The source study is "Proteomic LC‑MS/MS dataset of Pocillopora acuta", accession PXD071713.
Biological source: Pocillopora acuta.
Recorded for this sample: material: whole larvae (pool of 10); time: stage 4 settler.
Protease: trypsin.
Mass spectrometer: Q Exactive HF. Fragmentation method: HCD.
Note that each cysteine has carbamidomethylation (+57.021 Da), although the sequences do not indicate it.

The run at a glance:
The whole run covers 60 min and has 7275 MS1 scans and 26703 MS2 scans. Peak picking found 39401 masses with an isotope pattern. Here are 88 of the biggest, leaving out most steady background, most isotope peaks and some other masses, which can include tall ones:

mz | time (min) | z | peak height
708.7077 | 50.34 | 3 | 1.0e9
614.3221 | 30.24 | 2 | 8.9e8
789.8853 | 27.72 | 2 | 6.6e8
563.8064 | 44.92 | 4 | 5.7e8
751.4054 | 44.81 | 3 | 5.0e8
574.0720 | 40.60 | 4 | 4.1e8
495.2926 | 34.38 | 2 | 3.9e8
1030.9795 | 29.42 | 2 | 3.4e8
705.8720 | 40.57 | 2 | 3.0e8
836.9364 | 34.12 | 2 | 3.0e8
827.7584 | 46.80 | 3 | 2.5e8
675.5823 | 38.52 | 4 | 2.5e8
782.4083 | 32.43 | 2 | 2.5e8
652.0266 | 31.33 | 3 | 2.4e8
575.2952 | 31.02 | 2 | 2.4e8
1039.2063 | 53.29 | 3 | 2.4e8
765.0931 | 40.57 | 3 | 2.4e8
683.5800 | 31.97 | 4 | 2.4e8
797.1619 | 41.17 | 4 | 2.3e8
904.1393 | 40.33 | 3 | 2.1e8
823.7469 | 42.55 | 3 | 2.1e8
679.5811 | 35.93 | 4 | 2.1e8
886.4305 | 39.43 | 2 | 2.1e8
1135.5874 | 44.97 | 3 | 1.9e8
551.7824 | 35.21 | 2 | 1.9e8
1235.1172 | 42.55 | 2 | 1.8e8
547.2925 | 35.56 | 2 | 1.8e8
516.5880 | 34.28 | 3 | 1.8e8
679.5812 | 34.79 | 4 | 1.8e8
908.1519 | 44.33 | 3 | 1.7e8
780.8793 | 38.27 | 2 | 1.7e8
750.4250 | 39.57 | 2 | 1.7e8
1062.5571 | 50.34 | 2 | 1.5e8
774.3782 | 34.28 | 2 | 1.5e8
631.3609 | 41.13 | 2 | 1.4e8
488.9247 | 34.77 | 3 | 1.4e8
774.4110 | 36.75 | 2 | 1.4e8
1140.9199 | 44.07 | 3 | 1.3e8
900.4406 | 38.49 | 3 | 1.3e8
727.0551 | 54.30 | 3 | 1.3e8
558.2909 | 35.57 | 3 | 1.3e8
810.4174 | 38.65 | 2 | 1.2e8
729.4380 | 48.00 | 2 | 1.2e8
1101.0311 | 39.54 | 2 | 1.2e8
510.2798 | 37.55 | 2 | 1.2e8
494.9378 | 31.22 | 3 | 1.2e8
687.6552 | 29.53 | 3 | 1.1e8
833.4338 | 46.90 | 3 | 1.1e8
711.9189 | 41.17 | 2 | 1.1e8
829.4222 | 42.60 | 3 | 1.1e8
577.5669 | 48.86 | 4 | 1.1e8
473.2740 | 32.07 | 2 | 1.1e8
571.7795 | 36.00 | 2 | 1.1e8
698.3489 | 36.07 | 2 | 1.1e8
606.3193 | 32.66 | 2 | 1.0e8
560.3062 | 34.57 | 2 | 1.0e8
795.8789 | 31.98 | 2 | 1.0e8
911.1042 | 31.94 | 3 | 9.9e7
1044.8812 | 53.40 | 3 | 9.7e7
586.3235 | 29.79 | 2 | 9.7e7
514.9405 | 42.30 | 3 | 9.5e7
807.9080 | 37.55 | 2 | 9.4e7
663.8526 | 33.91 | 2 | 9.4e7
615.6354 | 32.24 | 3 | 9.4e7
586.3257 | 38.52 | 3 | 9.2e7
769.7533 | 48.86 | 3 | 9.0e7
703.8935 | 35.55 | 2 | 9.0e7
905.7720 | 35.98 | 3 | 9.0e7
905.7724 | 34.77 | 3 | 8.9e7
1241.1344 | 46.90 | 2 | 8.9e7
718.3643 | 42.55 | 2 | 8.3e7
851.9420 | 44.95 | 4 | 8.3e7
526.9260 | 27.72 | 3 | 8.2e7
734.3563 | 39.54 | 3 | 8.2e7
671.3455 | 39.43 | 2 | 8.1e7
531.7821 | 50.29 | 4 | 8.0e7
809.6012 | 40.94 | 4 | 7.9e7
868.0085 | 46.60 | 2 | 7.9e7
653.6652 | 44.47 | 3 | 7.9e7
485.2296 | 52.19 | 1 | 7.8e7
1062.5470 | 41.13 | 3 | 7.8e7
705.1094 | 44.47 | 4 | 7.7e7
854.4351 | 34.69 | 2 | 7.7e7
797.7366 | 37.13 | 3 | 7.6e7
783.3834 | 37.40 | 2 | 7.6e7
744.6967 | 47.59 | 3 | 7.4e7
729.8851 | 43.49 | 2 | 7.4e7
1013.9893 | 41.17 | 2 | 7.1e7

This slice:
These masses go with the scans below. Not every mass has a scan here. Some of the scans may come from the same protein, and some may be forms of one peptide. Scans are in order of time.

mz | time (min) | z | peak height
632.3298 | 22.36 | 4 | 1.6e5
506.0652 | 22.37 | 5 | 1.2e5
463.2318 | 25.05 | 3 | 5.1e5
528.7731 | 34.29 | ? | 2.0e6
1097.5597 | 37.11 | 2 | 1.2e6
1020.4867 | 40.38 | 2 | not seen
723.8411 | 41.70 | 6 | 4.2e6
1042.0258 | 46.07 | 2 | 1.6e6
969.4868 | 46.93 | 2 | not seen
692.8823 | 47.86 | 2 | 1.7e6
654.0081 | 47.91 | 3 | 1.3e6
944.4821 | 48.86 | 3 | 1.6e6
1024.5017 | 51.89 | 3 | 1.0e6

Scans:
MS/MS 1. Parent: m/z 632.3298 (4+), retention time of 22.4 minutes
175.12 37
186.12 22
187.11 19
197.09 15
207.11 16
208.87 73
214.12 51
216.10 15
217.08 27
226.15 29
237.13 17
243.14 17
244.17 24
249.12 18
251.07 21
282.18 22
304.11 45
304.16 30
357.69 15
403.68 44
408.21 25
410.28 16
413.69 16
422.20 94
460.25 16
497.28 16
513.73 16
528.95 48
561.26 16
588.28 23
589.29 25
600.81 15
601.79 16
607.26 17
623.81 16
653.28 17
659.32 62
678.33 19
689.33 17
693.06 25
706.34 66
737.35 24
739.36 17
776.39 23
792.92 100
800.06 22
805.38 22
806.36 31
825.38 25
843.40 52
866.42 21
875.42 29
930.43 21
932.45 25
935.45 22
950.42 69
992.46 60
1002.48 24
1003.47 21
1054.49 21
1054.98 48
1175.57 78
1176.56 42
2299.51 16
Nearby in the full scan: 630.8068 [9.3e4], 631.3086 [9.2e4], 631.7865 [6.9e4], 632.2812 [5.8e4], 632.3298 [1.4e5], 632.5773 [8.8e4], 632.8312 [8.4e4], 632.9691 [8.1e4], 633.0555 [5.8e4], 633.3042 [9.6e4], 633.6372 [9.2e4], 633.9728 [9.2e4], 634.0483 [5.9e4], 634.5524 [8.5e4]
Potential peptides:
- KGYEEVHVPALKPKPYEAGEER, 0.90
Protein: U5 small nuclear ribonucleoprotein 200 kDa helicase (PMEA_00018922, A0AAU9X7Z4, Pocillopora meandrina)
Assigned peaks:
175.12 37 y1
186.12 22 b2
187.11 19 ?
197.09 15 ?
207.11 16 ?
208.87 73 ?
214.12 51 ?
216.10 15 ?
217.08 27 ?
226.15 29 ?
237.13 17 ?
243.14 17 ?
244.17 24 ?
249.12 18 ?
251.07 21 ?
282.18 22 PAL internal
304.11 45 ?
304.16 30 y2
357.69 15 ?
403.68 44 ?
408.21 25 ?
410.28 16 PALK internal
413.69 16 b7-NH3²⁺
422.20 94 b7²⁺
460.25 16 ?
497.28 16 ?
513.73 16 ?
528.95 48 y14³⁺
561.26 16 y5
588.28 23 y10²⁺
589.29 25 ?
600.81 15 ?
601.79 16 ?
607.26 17 ?
623.81 16 ?
653.28 17 ?
659.32 62 ?
678.33 19 ?
689.33 17 b6-NH3
693.06 25 ?
706.34 66 b6
737.35 24 ?
739.36 17 ?
776.39 23 ?
792.92 100 y14²⁺
800.06 22 y21³⁺
805.38 22 ?
806.36 31 ?
825.38 25 b7-H2O
843.40 52 b7
866.42 21 ?
875.42 29 ?
930.43 21 ?
932.45 25 ?
935.45 22 ?
950.42 69 y8
992.46 60 ?
1002.48 24 ?
1003.47 21 ?
1054.49 21 ?
1054.98 48 ?
1175.57 78 y10
1176.56 42 ?
2299.51 16 ?

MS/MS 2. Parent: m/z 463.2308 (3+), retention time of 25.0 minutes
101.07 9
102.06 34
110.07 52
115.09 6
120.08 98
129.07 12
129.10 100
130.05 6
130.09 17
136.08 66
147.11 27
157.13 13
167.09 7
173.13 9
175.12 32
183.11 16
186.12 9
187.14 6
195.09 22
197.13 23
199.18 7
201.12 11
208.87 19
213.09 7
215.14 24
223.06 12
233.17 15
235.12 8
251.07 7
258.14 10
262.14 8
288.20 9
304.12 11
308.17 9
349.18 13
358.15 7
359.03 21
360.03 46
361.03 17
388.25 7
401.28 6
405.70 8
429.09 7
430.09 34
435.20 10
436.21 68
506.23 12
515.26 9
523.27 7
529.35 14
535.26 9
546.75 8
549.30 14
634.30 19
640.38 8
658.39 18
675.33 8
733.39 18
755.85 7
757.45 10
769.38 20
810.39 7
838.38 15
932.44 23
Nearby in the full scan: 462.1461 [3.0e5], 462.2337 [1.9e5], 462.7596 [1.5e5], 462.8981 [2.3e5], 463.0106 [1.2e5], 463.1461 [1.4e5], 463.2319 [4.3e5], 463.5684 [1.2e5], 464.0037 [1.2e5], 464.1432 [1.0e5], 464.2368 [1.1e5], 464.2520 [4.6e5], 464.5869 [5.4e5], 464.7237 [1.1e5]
Potential peptides:
- FLGHYGYISSSR with an M+1 precursor, 0.99
Protein: Peptidase metallopeptidase domain-containing protein (pdam_00016088, A0A3M6TPP5, Pocillopora damicornis)
Assigned peaks:
101.07 9 ?
102.06 34 ?
110.07 52 imm(H)
115.09 6 ?
120.08 98 imm(F)
129.07 12 ?
129.10 100 ?
130.05 6 ?
130.09 17 ?
136.08 66 imm(Y)
147.11 27 ?
157.13 13 ?
167.09 7 ?
173.13 9 ?
175.12 32 y1
183.11 16 ?
186.12 9 ?
187.14 6 ?
195.09 22 ?
197.13 23 ?
199.18 7 ?
201.12 11 ?
208.87 19 ?
213.09 7 ?
215.14 24 ?
223.06 12 ?
233.17 15 a2
235.12 8 ?
251.07 7 ?
258.14 10 ?
262.14 8 ?
288.20 9 ?
304.12 11 ?
308.17 9 LGH internal
349.18 13 y3
358.15 7 GHY internal
359.03 21 ?
360.03 46 ?
361.03 17 ?
388.25 7 ?
401.28 6 ?
405.70 8 ?
429.09 7 ?
430.09 34 ?
435.20 10 ?
436.21 68 y4
506.23 12 ?
515.26 9 ?
523.27 7 ?
529.35 14 ?
535.26 9 y9²⁺
546.75 8 ?
549.30 14 y5
634.30 19 ?
640.38 8 ?
658.39 18 ?
675.33 8 b6
733.39 18 ?
755.85 7 ?
757.45 10 ?
769.38 20 y7
810.39 7 a7
838.38 15 b7
932.44 23 y8

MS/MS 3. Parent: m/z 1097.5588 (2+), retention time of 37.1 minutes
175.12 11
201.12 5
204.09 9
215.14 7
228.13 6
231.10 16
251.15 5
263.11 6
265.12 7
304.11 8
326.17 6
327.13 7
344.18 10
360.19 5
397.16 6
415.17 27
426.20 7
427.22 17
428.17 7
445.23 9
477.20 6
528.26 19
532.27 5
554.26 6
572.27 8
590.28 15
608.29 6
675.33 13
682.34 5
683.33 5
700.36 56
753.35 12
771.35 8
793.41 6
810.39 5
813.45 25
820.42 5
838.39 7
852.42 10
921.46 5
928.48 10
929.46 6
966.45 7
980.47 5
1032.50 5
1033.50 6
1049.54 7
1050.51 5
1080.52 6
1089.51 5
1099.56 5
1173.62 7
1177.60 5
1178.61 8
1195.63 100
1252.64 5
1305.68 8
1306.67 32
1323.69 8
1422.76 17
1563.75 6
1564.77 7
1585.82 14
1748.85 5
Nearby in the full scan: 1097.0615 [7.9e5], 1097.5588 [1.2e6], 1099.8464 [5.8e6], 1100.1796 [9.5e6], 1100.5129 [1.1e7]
Potential peptides:
- TELTYYVQPGLDLPAEQQK with an M+1 precursor, 0.99
Protein: Peptidase metallopeptidase domain-containing protein (pdam_00016088, A0A3M6TPP5, Pocillopora damicornis)
Assigned peaks:
175.12 11 ?
201.12 5 ?
204.09 9 ?
215.14 7 LT internal
228.13 6 VQ internal
231.10 16 b2
251.15 5 ?
263.11 6 ?
265.12 7 TY internal
304.11 8 ?
326.17 6 b3-H2O
327.13 7 YY internal
344.18 10 b3
360.19 5 ?
397.16 6 ?
415.17 27 ?
426.20 7 YYV internal
427.22 17 b4-H2O
428.17 7 ?
445.23 9 b4
477.20 6 ?
528.26 19 ?
532.27 5 y4
554.26 6 YYVQ internal
572.27 8 ?
590.28 15 b5-H2O
608.29 6 b5
675.33 13 ?
682.34 5 y6-H2O
683.33 5 y6-NH3
700.36 56 y6
753.35 12 b6-H2O
771.35 8 b6
793.41 6 y14²⁺
810.39 5 ?
813.45 25 y7
820.42 5 ?
838.39 7 ?
852.42 10 b7-H2O
921.46 5 ?
928.48 10 y8
929.46 6 ?
966.45 7 ?
980.47 5 b8-H2O
1032.50 5 ?
1033.50 6 ?
1049.54 7 ?
1050.51 5 ?
1080.52 6 ?
1089.51 5 ?
1099.56 5 ?
1173.62 7 ?
1177.60 5 ?
1178.61 8 y11-NH3
1195.63 100 y11
1252.64 5 ?
1305.68 8 y12-H2O
1306.67 32 y12-NH3
1323.69 8 y12
1422.76 17 y13
1563.75 6 ?
1564.77 7 ?
1585.82 14 y14
1748.85 5 ?

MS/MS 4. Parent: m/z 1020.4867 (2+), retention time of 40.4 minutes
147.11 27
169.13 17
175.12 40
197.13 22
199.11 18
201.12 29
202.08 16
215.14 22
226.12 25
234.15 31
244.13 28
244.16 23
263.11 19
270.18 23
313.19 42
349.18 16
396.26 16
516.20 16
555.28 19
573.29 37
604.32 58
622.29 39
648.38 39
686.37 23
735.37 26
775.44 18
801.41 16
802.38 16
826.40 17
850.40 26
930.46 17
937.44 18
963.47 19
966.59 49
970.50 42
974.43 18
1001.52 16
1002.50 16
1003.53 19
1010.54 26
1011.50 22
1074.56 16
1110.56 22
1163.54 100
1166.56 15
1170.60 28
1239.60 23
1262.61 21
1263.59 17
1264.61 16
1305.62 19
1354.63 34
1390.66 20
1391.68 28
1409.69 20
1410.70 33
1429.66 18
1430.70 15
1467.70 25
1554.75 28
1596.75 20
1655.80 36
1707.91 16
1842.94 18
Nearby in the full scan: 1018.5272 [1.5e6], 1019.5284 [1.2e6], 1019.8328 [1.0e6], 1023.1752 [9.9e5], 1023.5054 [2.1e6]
Potential peptides:
- VTDKEIDEFLDICIDSK, 0.90
Protein: Folate receptor-like domain-containing protein (pdam_00005053, A0A3M6T6G4, Pocillopora damicornis)
Assigned peaks:
147.11 27 y1
169.13 17 ?
175.12 40 ?
197.13 22 ?
199.11 18 ?
201.12 29 b2
202.08 16 ?
215.14 22 ?
226.12 25 ?
234.15 31 y2
244.13 28 ?
244.16 23 ?
263.11 19 ?
270.18 23 ?
313.19 42 ?
349.18 16 y3
396.26 16 ?
516.20 16 ?
555.28 19 b5-H2O
573.29 37 b5
604.32 58 ?
622.29 39 y5
648.38 39 ?
686.37 23 b6
735.37 26 y6
775.44 18 ?
801.41 16 b7
802.38 16 ?
826.40 17 ?
850.40 26 y7
930.46 17 ?
937.44 18 ?
963.47 19 ?
966.59 49 ?
970.50 42 ?
974.43 18 ?
1001.52 16 ?
1002.50 16 ?
1003.53 19 ?
1010.54 26 ?
1011.50 22 prec-H2O²⁺
1074.56 16 ?
1110.56 22 y9
1163.54 100 ?
1166.56 15 ?
1170.60 28 ?
1239.60 23 y10
1262.61 21 ?
1263.59 17 ?
1264.61 16 ?
1305.62 19 b11
1354.63 34 y11
1390.66 20 ?
1391.68 28 ?
1409.69 20 ?
1410.70 33 ?
1429.66 18 ?
1430.70 15 ?
1467.70 25 y12
1554.75 28 ?
1596.75 20 y13
1655.80 36 ?
1707.91 16 ?
1842.94 18 ?

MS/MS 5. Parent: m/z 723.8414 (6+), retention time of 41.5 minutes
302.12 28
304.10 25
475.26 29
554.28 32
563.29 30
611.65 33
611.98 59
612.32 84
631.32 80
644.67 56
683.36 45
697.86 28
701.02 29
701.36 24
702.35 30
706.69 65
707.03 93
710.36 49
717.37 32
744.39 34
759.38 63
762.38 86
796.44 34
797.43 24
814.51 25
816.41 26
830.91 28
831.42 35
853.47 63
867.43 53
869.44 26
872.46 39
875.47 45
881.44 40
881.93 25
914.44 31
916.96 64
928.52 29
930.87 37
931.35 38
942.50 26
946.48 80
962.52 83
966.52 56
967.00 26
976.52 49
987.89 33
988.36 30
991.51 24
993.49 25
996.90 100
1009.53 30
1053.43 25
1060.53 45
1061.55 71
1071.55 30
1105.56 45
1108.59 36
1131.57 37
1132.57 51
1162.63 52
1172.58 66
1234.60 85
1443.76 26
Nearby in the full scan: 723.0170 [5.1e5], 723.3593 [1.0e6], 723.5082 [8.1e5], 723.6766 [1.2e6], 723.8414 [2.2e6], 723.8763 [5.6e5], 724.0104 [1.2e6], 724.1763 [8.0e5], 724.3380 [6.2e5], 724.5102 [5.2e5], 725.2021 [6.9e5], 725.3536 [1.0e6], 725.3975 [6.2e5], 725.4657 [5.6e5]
Potential peptides:
- AHFDEDETFTHDTSSGTNLLWVATHEFGHSLGLAHSNVR with an M+2 precursor, 0.90
Protein: Peptidase metallopeptidase domain-containing protein (pdam_00016088, A0A3M6TPP5, Pocillopora damicornis)
Assigned peaks:
302.12 28 ?
304.10 25 ?
475.26 29 y4
554.28 32 y15³⁺
563.29 30 ?
611.65 33 y17³⁺
611.98 59 ?
612.32 84 y5
631.32 80 ?
644.67 56 y18³⁺
683.36 45 y6
697.86 28 y13²⁺
701.02 29 ?
701.36 24 ?
702.35 30 ?
706.69 65 y19³⁺
707.03 93 y19³⁺ isotope
710.36 49 ?
717.37 32 ?
744.39 34 y20³⁺
759.38 63 ?
762.38 86 y14²⁺
796.44 34 y7
797.43 24 ?
814.51 25 ?
816.41 26 ?
830.91 28 y15²⁺
831.42 35 ?
853.47 63 y8
867.43 53 ?
869.44 26 ?
872.46 39 ?
875.47 45 ?
881.44 40 y16²⁺
881.93 25 ?
914.44 31 ?
916.96 64 y17²⁺
928.52 29 ?
930.87 37 b17-H2O²⁺
931.35 38 ?
942.50 26 ?
946.48 80 ?
962.52 83 ?
966.52 56 ?
967.00 26 ?
976.52 49 ?
987.89 33 b18-H2O²⁺
988.36 30 ?
991.51 24 ?
993.49 25 ?
996.90 100 b18²⁺
1009.53 30 ?
1053.43 25 b19²⁺
1060.53 45 ?
1061.55 71 ?
1071.55 30 ?
1105.56 45 ?
1108.59 36 ?
1131.57 37 ?
1132.57 51 ?
1162.63 52 ?
1172.58 66 ?
1234.60 85 ?
1443.76 26 ?

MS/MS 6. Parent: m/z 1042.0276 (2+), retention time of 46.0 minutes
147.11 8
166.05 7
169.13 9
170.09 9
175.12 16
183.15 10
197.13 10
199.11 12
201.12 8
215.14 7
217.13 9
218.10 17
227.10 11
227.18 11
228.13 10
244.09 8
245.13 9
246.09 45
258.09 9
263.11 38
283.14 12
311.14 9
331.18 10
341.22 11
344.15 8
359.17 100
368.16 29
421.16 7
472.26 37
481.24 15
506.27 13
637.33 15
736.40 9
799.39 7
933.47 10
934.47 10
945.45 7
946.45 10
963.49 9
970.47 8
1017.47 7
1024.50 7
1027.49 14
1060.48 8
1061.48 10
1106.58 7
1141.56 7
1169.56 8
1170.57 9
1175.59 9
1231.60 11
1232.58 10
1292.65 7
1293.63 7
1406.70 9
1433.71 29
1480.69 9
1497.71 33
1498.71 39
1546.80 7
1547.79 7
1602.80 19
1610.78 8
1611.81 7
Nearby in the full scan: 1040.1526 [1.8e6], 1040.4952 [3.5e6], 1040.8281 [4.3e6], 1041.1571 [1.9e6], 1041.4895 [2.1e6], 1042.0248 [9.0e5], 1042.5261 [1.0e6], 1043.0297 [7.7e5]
Potential peptides:
- NMIILPEMIGSM(ox)VGVYNGK with an M+1 precursor, 0.90
Protein: 40S ribosomal protein S15 (pdam_00010387, A0A3M6UR16, Pocillopora damicornis)
Assigned peaks:
147.11 8 y1
166.05 7 ?
169.13 9 ?
170.09 9 ?
175.12 16 ?
183.15 10 ?
197.13 10 ?
199.11 12 ?
201.12 8 ?
215.14 7 ?
217.13 9 ?
218.10 17 a2
227.10 11 ?
227.18 11 ?
228.13 10 ?
244.09 8 ?
245.13 9 ?
246.09 45 b2
258.09 9 ?
263.11 38 ?
283.14 12 ?
311.14 9 ?
331.18 10 a3
341.22 11 ?
344.15 8 ?
359.17 100 b3
368.16 29 ?
421.16 7 ?
472.26 37 b4
481.24 15 y4
506.27 13 ?
637.33 15 y6
736.40 9 y7
799.39 7 ?
933.47 10 ?
934.47 10 ?
945.45 7 ?
946.45 10 ?
963.49 9 y10-CH4SO
970.47 8 y9
1017.47 7 ?
1024.50 7 ?
1027.49 14 y10
1060.48 8 ?
1061.48 10 ?
1106.58 7 ?
1141.56 7 ?
1169.56 8 ?
1170.57 9 ?
1175.59 9 ?
1231.60 11 ?
1232.58 10 ?
1292.65 7 ?
1293.63 7 ?
1406.70 9 ?
1433.71 29 y14-CH4SO
1480.69 9 y14-NH3
1497.71 33 y14
1498.71 39 y14 isotope
1546.80 7 y15-CH4SO
1547.79 7 ?
1602.80 19 ?
1610.78 8 y15
1611.81 7 ?

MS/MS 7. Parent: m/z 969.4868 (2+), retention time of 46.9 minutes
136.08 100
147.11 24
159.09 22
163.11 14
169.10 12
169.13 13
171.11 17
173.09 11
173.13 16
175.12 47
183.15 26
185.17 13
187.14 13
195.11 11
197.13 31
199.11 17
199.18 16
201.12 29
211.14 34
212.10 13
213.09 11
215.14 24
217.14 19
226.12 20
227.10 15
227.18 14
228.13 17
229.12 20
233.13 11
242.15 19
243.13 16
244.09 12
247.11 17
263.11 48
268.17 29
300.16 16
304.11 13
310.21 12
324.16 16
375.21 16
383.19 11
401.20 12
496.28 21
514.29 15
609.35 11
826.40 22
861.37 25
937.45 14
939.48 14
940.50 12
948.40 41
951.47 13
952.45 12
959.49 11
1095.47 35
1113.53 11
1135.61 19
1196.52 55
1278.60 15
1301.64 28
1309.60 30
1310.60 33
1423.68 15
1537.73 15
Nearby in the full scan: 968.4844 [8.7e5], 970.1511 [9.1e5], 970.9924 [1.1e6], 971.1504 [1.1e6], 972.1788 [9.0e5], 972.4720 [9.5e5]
Potential peptides:
- LTALDLLTFSGAENDAER with an M+2 precursor, 0.99
Protein: U5 small nuclear ribonucleoprotein 200 kDa helicase (PMEA_00018922, A0AAU9X7Z4, Pocillopora meandrina)
Assigned peaks:
136.08 100 ?
147.11 24 ?
159.09 22 ?
163.11 14 ?
169.10 12 ?
169.13 13 ?
171.11 17 ?
173.09 11 ?
173.13 16 ?
175.12 47 y1
183.15 26 ?
185.17 13 ?
187.14 13 a2
195.11 11 ?
197.13 31 b2-H2O
199.11 17 ?
199.18 16 ?
201.12 29 ?
211.14 34 ?
212.10 13 ?
213.09 11 ?
215.14 24 b2
217.14 19 ?
226.12 20 ?
227.10 15 ?
227.18 14 ?
228.13 17 ?
229.12 20 ?
233.13 11 ?
242.15 19 ?
243.13 16 ?
244.09 12 ?
247.11 17 ?
263.11 48 ?
268.17 29 b3-H2O
300.16 16 ALD internal
304.11 13 ?
310.21 12 ?
324.16 16 ?
375.21 16 y3
383.19 11 ?
401.20 12 TALD internal
496.28 21 b5-H2O
514.29 15 b5
609.35 11 b6-H2O
826.40 22 ?
861.37 25 y8
937.45 14 ?
939.48 14 ?
940.50 12 ?
948.40 41 y9
951.47 13 ?
952.45 12 ?
959.49 11 prec-H2O²⁺
1095.47 35 y10
1113.53 11 ?
1135.61 19 ?
1196.52 55 y11
1278.60 15 ?
1301.64 28 ?
1309.60 30 y12
1310.60 33 y12 isotope
1423.68 15 ?
1537.73 15 y14

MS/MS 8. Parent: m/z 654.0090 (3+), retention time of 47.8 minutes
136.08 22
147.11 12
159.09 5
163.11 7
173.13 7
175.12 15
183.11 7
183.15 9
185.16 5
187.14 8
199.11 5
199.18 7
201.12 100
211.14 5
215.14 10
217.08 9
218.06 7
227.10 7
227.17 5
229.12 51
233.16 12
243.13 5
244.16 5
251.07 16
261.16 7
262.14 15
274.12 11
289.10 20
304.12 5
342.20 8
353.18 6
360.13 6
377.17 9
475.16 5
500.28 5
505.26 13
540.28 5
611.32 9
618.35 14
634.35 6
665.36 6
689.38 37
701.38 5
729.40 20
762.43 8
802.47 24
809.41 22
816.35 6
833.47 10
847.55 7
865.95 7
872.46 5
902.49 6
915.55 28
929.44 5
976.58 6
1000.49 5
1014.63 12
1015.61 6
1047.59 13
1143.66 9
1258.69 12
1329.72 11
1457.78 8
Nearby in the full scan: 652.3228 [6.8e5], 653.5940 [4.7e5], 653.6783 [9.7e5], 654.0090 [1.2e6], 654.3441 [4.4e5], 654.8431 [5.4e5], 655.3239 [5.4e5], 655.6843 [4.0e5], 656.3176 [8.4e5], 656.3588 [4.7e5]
Potential peptides:
- DILCGAADEVLIALKDDK with an M+1 precursor, 0.99
Protein: U5 small nuclear ribonucleoprotein 200 kDa helicase (PMEA_00018922, A0AAU9X7Z4, Pocillopora meandrina)
Assigned peaks:
136.08 22 ?
147.11 12 y1
159.09 5 ?
163.11 7 ?
173.13 7 ?
175.12 15 ?
183.11 7 ?
183.15 9 ?
185.16 5 ?
187.14 8 ?
199.11 5 ?
199.18 7 IL-CO internal
201.12 100 a2
211.14 5 ?
215.14 10 ?
217.08 9 ?
218.06 7 CG internal
227.10 7 ?
227.17 5 IL internal
229.12 51 b2
233.16 12 ?
243.13 5 ?
244.16 5 ?
251.07 16 ?
261.16 7 ?
262.14 15 y2
274.12 11 LC internal
289.10 20 CGA internal
304.12 5 ?
342.20 8 b3
353.18 6 ?
360.13 6 CGAA internal
377.17 9 y3
475.16 5 ?
500.28 5 ?
505.26 13 y4
540.28 5 ?
611.32 9 ?
618.35 14 y5
634.35 6 ?
665.36 6 y12²⁺
689.38 37 y6
701.38 5 ?
729.40 20 y14²⁺
762.43 8 ?
802.47 24 y7
809.41 22 y15²⁺
816.35 6 b8
833.47 10 ?
847.55 7 ?
865.95 7 y16²⁺
872.46 5 ?
902.49 6 ?
915.55 28 y8
929.44 5 ?
976.58 6 ?
1000.49 5 ?
1014.63 12 y9
1015.61 6 ?
1047.59 13 ?
1143.66 9 y10
1258.69 12 y11
1329.72 11 y12
1457.78 8 y14

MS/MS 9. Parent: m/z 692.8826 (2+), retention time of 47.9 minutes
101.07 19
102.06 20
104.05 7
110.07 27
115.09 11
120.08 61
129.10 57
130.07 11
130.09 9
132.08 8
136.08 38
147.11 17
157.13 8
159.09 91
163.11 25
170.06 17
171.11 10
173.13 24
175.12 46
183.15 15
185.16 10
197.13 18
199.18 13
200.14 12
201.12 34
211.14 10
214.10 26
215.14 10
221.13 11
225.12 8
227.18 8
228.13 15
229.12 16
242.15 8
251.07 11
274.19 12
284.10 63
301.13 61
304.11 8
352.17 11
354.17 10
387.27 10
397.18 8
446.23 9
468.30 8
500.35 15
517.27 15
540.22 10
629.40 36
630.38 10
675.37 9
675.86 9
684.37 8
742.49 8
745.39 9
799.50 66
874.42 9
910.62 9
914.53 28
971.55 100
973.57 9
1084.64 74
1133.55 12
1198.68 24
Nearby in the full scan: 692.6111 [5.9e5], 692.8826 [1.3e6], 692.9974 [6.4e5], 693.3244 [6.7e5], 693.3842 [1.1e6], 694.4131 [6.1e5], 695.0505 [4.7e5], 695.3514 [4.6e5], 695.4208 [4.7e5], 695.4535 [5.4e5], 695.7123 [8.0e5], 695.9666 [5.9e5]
Potential peptides:
- WNLGDGIELIVR, 0.99
Protein: Eukaryotic translation initiation factor 3 subunit D (pdam_00008984, A0A3M6T603, Pocillopora damicornis)
Assigned peaks:
101.07 19 ?
102.06 20 imm(E)
104.05 7 ?
110.07 27 ?
115.09 11 ?
120.08 61 ?
129.10 57 ?
130.07 11 ?
130.09 9 ?
132.08 8 ?
136.08 38 ?
147.11 17 ?
157.13 8 ?
159.09 91 imm(W)
163.11 25 ?
170.06 17 ?
171.11 10 LG internal
173.13 24 ?
175.12 46 y1
183.15 15 ?
185.16 10 ?
197.13 18 ?
199.18 13 LI-CO internal
200.14 12 NL-CO internal
201.12 34 ?
211.14 10 ?
214.10 26 ?
215.14 10 ?
221.13 11 ?
225.12 8 ?
227.18 8 LI internal
228.13 15 NL internal
229.12 16 ?
242.15 8 ?
251.07 11 ?
274.19 12 y2
284.10 63 b2-NH3
301.13 61 b2
304.11 8 ?
352.17 11 ?
354.17 10 ?
387.27 10 y3
397.18 8 b3-NH3
446.23 9 ?
468.30 8 ?
500.35 15 y4
517.27 15 ?
540.22 10 ?
629.40 36 y5
630.38 10 ?
675.37 9 ?
675.86 9 ?
684.37 8 prec-NH3²⁺
742.49 8 ?
745.39 9 ?
799.50 66 y7
874.42 9 ?
910.62 9 ?
914.53 28 y8
971.55 100 y9
973.57 9 ?
1084.64 74 y10
1133.55 12 ?
1198.68 24 y11

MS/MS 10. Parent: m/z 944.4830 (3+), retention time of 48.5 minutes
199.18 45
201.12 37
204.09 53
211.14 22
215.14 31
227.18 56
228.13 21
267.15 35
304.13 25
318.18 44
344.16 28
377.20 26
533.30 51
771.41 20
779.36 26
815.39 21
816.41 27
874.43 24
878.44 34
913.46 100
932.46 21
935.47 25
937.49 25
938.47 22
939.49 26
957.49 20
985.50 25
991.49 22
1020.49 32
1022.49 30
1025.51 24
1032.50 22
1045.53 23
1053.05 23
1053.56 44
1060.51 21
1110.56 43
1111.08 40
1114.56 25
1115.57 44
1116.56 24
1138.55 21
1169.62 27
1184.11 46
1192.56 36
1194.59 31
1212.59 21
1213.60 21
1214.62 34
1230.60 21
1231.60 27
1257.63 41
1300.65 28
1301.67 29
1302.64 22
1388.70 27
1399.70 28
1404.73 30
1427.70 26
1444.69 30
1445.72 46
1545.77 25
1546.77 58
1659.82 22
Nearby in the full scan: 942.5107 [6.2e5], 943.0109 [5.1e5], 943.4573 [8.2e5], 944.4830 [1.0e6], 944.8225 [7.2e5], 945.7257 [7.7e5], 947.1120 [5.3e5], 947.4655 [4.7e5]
Potential peptides:
- GLFFFDNSFRPVPLEQQYIGVTEK, 0.90
Protein: U5 small nuclear ribonucleoprotein 200 kDa helicase (PMEA_00018922, A0AAU9X7Z4, Pocillopora meandrina)
Assigned peaks:
199.18 45 ?
201.12 37 ?
204.09 53 ?
211.14 22 ?
215.14 31 ?
227.18 56 ?
228.13 21 ?
267.15 35 y5²⁺
304.13 25 ?
318.18 44 b3
344.16 28 ?
377.20 26 y3
533.30 51 y5
771.41 20 ?
779.36 26 ?
815.39 21 ?
816.41 27 ?
874.43 24 ?
878.44 34 ?
913.46 100 ?
932.46 21 ?
935.47 25 ?
937.49 25 y8
938.47 22 prec-H2O³⁺
939.49 26 ?
957.49 20 ?
985.50 25 ?
991.49 22 ?
1020.49 32 ?
1022.49 30 ?
1025.51 24 ?
1032.50 22 ?
1045.53 23 ?
1053.05 23 y18²⁺
1053.56 44 ?
1060.51 21 ?
1110.56 43 y19²⁺
1111.08 40 ?
1114.56 25 ?
1115.57 44 ?
1116.56 24 ?
1138.55 21 ?
1169.62 27 ?
1184.11 46 y20²⁺
1192.56 36 ?
1194.59 31 y10
1212.59 21 ?
1213.60 21 ?
1214.62 34 ?
1230.60 21 ?
1231.60 27 b10
1257.63 41 y21²⁺
1300.65 28 ?
1301.67 29 ?
1302.64 22 ?
1388.70 27 ?
1399.70 28 a12
1404.73 30 y12
1427.70 26 b12
1444.69 30 ?
1445.72 46 ?
1545.77 25 ?
1546.77 58 ?
1659.82 22 ?

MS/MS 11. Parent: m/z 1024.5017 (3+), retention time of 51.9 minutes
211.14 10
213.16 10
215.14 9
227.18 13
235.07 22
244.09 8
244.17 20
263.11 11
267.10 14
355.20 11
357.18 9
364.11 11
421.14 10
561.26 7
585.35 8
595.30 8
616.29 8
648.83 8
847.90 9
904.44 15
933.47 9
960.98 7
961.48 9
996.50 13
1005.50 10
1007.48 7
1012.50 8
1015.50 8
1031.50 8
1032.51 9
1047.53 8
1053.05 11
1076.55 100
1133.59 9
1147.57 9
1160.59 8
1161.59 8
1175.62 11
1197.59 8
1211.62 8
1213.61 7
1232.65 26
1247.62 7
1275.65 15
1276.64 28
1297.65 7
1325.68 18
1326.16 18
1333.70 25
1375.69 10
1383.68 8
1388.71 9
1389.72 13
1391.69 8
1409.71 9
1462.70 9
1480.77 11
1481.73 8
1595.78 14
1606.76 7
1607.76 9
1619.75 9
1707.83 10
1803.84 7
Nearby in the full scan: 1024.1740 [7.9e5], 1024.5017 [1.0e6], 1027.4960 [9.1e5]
Potential peptides:
- M(ox)SADPDLASILHALTETEQEDLIQEER with an M+1 precursor, 0.50
Protein: U5 small nuclear ribonucleoprotein 200 kDa helicase (PMEA_00018922, A0AAU9X7Z4, Pocillopora meandrina), if the peptide is right
Assigned peaks:
211.14 10 ?
213.16 10 ?
215.14 9 ?
227.18 13 ?
235.07 22 b2
244.09 8 ?
244.17 20 ?
263.11 11 ?
267.10 14 ?
355.20 11 ?
357.18 9 ?
364.11 11 ?
421.14 10 b4
561.26 7 y4
585.35 8 ?
595.30 8 ?
616.29 8 ?
648.83 8 ?
847.90 9 ?
904.44 15 ?
933.47 9 ?
960.98 7 ?
961.48 9 ?
996.50 13 ?
1005.50 10 ?
1007.48 7 ?
1012.50 8 ?
1015.50 8 ?
1031.50 8 y8
1032.51 9 y8 isotope
1047.53 8 ?
1053.05 11 ?
1076.55 100 ?
1133.59 9 ?
1147.57 9 ?
1160.59 8 ?
1161.59 8 ?
1175.62 11 ?
1197.59 8 ?
1211.62 8 ?
1213.61 7 ?
1232.65 26 ?
1247.62 7 ?
1275.65 15 ?
1276.64 28 ?
1297.65 7 ?
1325.68 18 y23²⁺
1326.16 18 ?
1333.70 25 ?
1375.69 10 ?
1383.68 8 ?
1388.71 9 ?
1389.72 13 ?
1391.69 8 ?
1409.71 9 y25-H2O²⁺
1462.70 9 ?
1480.77 11 ?
1481.73 8 ?
1595.78 14 ?
1606.76 7 ?
1607.76 9 ?
1619.75 9 y13
1707.83 10 ?
1803.84 7 y15

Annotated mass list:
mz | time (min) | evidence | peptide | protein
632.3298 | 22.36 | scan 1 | KGYEEVHVPALKPKPYEAGEER | U5 small nuclear ribonucleoprotein 200 kDa helicase (A0AAU9X7Z4)
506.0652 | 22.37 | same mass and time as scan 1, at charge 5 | KGYEEVHVPALKPKPYEAGEER | U5 small nuclear ribonucleoprotein 200 kDa helicase (A0AAU9X7Z4)
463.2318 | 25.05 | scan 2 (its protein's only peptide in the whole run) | FLGHYGYISSSR with an M+1 precursor | Peptidase metallopeptidase domain-containing protein (A0A3M6TPP5) (rests on one peptide)
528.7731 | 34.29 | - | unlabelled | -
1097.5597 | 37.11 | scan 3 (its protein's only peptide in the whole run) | TELTYYVQPGLDLPAEQQK with an M+1 precursor | Peptidase metallopeptidase domain-containing protein (A0A3M6TPP5) (rests on one peptide)
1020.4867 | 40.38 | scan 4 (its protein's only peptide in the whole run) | VTDKEIDEFLDICIDSK | Folate receptor-like domain-containing protein (A0A3M6T6G4) (rests on one peptide)
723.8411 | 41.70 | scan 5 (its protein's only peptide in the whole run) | AHFDEDETFTHDTSSGTNLLWVATHEFGHSLGLAHSNVR with an M+2 precursor | Peptidase metallopeptidase domain-containing protein (A0A3M6TPP5) (rests on one peptide)
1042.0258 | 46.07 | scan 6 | NMIILPEMIGSM(ox)VGVYNGK with an M+1 precursor | 40S ribosomal protein S15 (A0A3M6UR16)
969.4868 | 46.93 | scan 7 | LTALDLLTFSGAENDAER with an M+2 precursor | U5 small nuclear ribonucleoprotein 200 kDa helicase (A0AAU9X7Z4)
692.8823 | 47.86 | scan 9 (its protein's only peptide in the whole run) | WNLGDGIELIVR | Eukaryotic translation initiation factor 3 subunit D (A0A3M6T603) (rests on one peptide)
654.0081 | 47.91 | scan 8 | DILCGAADEVLIALKDDK with an M+1 precursor | U5 small nuclear ribonucleoprotein 200 kDa helicase (A0AAU9X7Z4)
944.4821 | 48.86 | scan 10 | GLFFFDNSFRPVPLEQQYIGVTEK | U5 small nuclear ribonucleoprotein 200 kDa helicase (A0AAU9X7Z4)
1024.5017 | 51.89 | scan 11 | M(ox)SADPDLASILHALTETEQEDLIQEER with an M+1 precursor (uncertain) | U5 small nuclear ribonucleoprotein 200 kDa helicase (A0AAU9X7Z4), if the peptide is right

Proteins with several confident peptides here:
- Scans 1, 7, 8 and 10: 4 peptides of U5 small nuclear ribonucleoprotein 200 kDa helicase (PMEA_00018922, A0AAU9X7Z4, Pocillopora meandrina). These scans cover residues 130-147, 434-455, 730-753 and 1629-1646 of its 2202 residues. Scan 11 may belong here too.
- Scans 2, 3 and 5: 3 peptides of Peptidase metallopeptidase domain-containing protein (pdam_00016088, A0A3M6TPP5, Pocillopora damicornis). These scans cover residues 99-117, 349-360 and 509-547 of its 641 residues.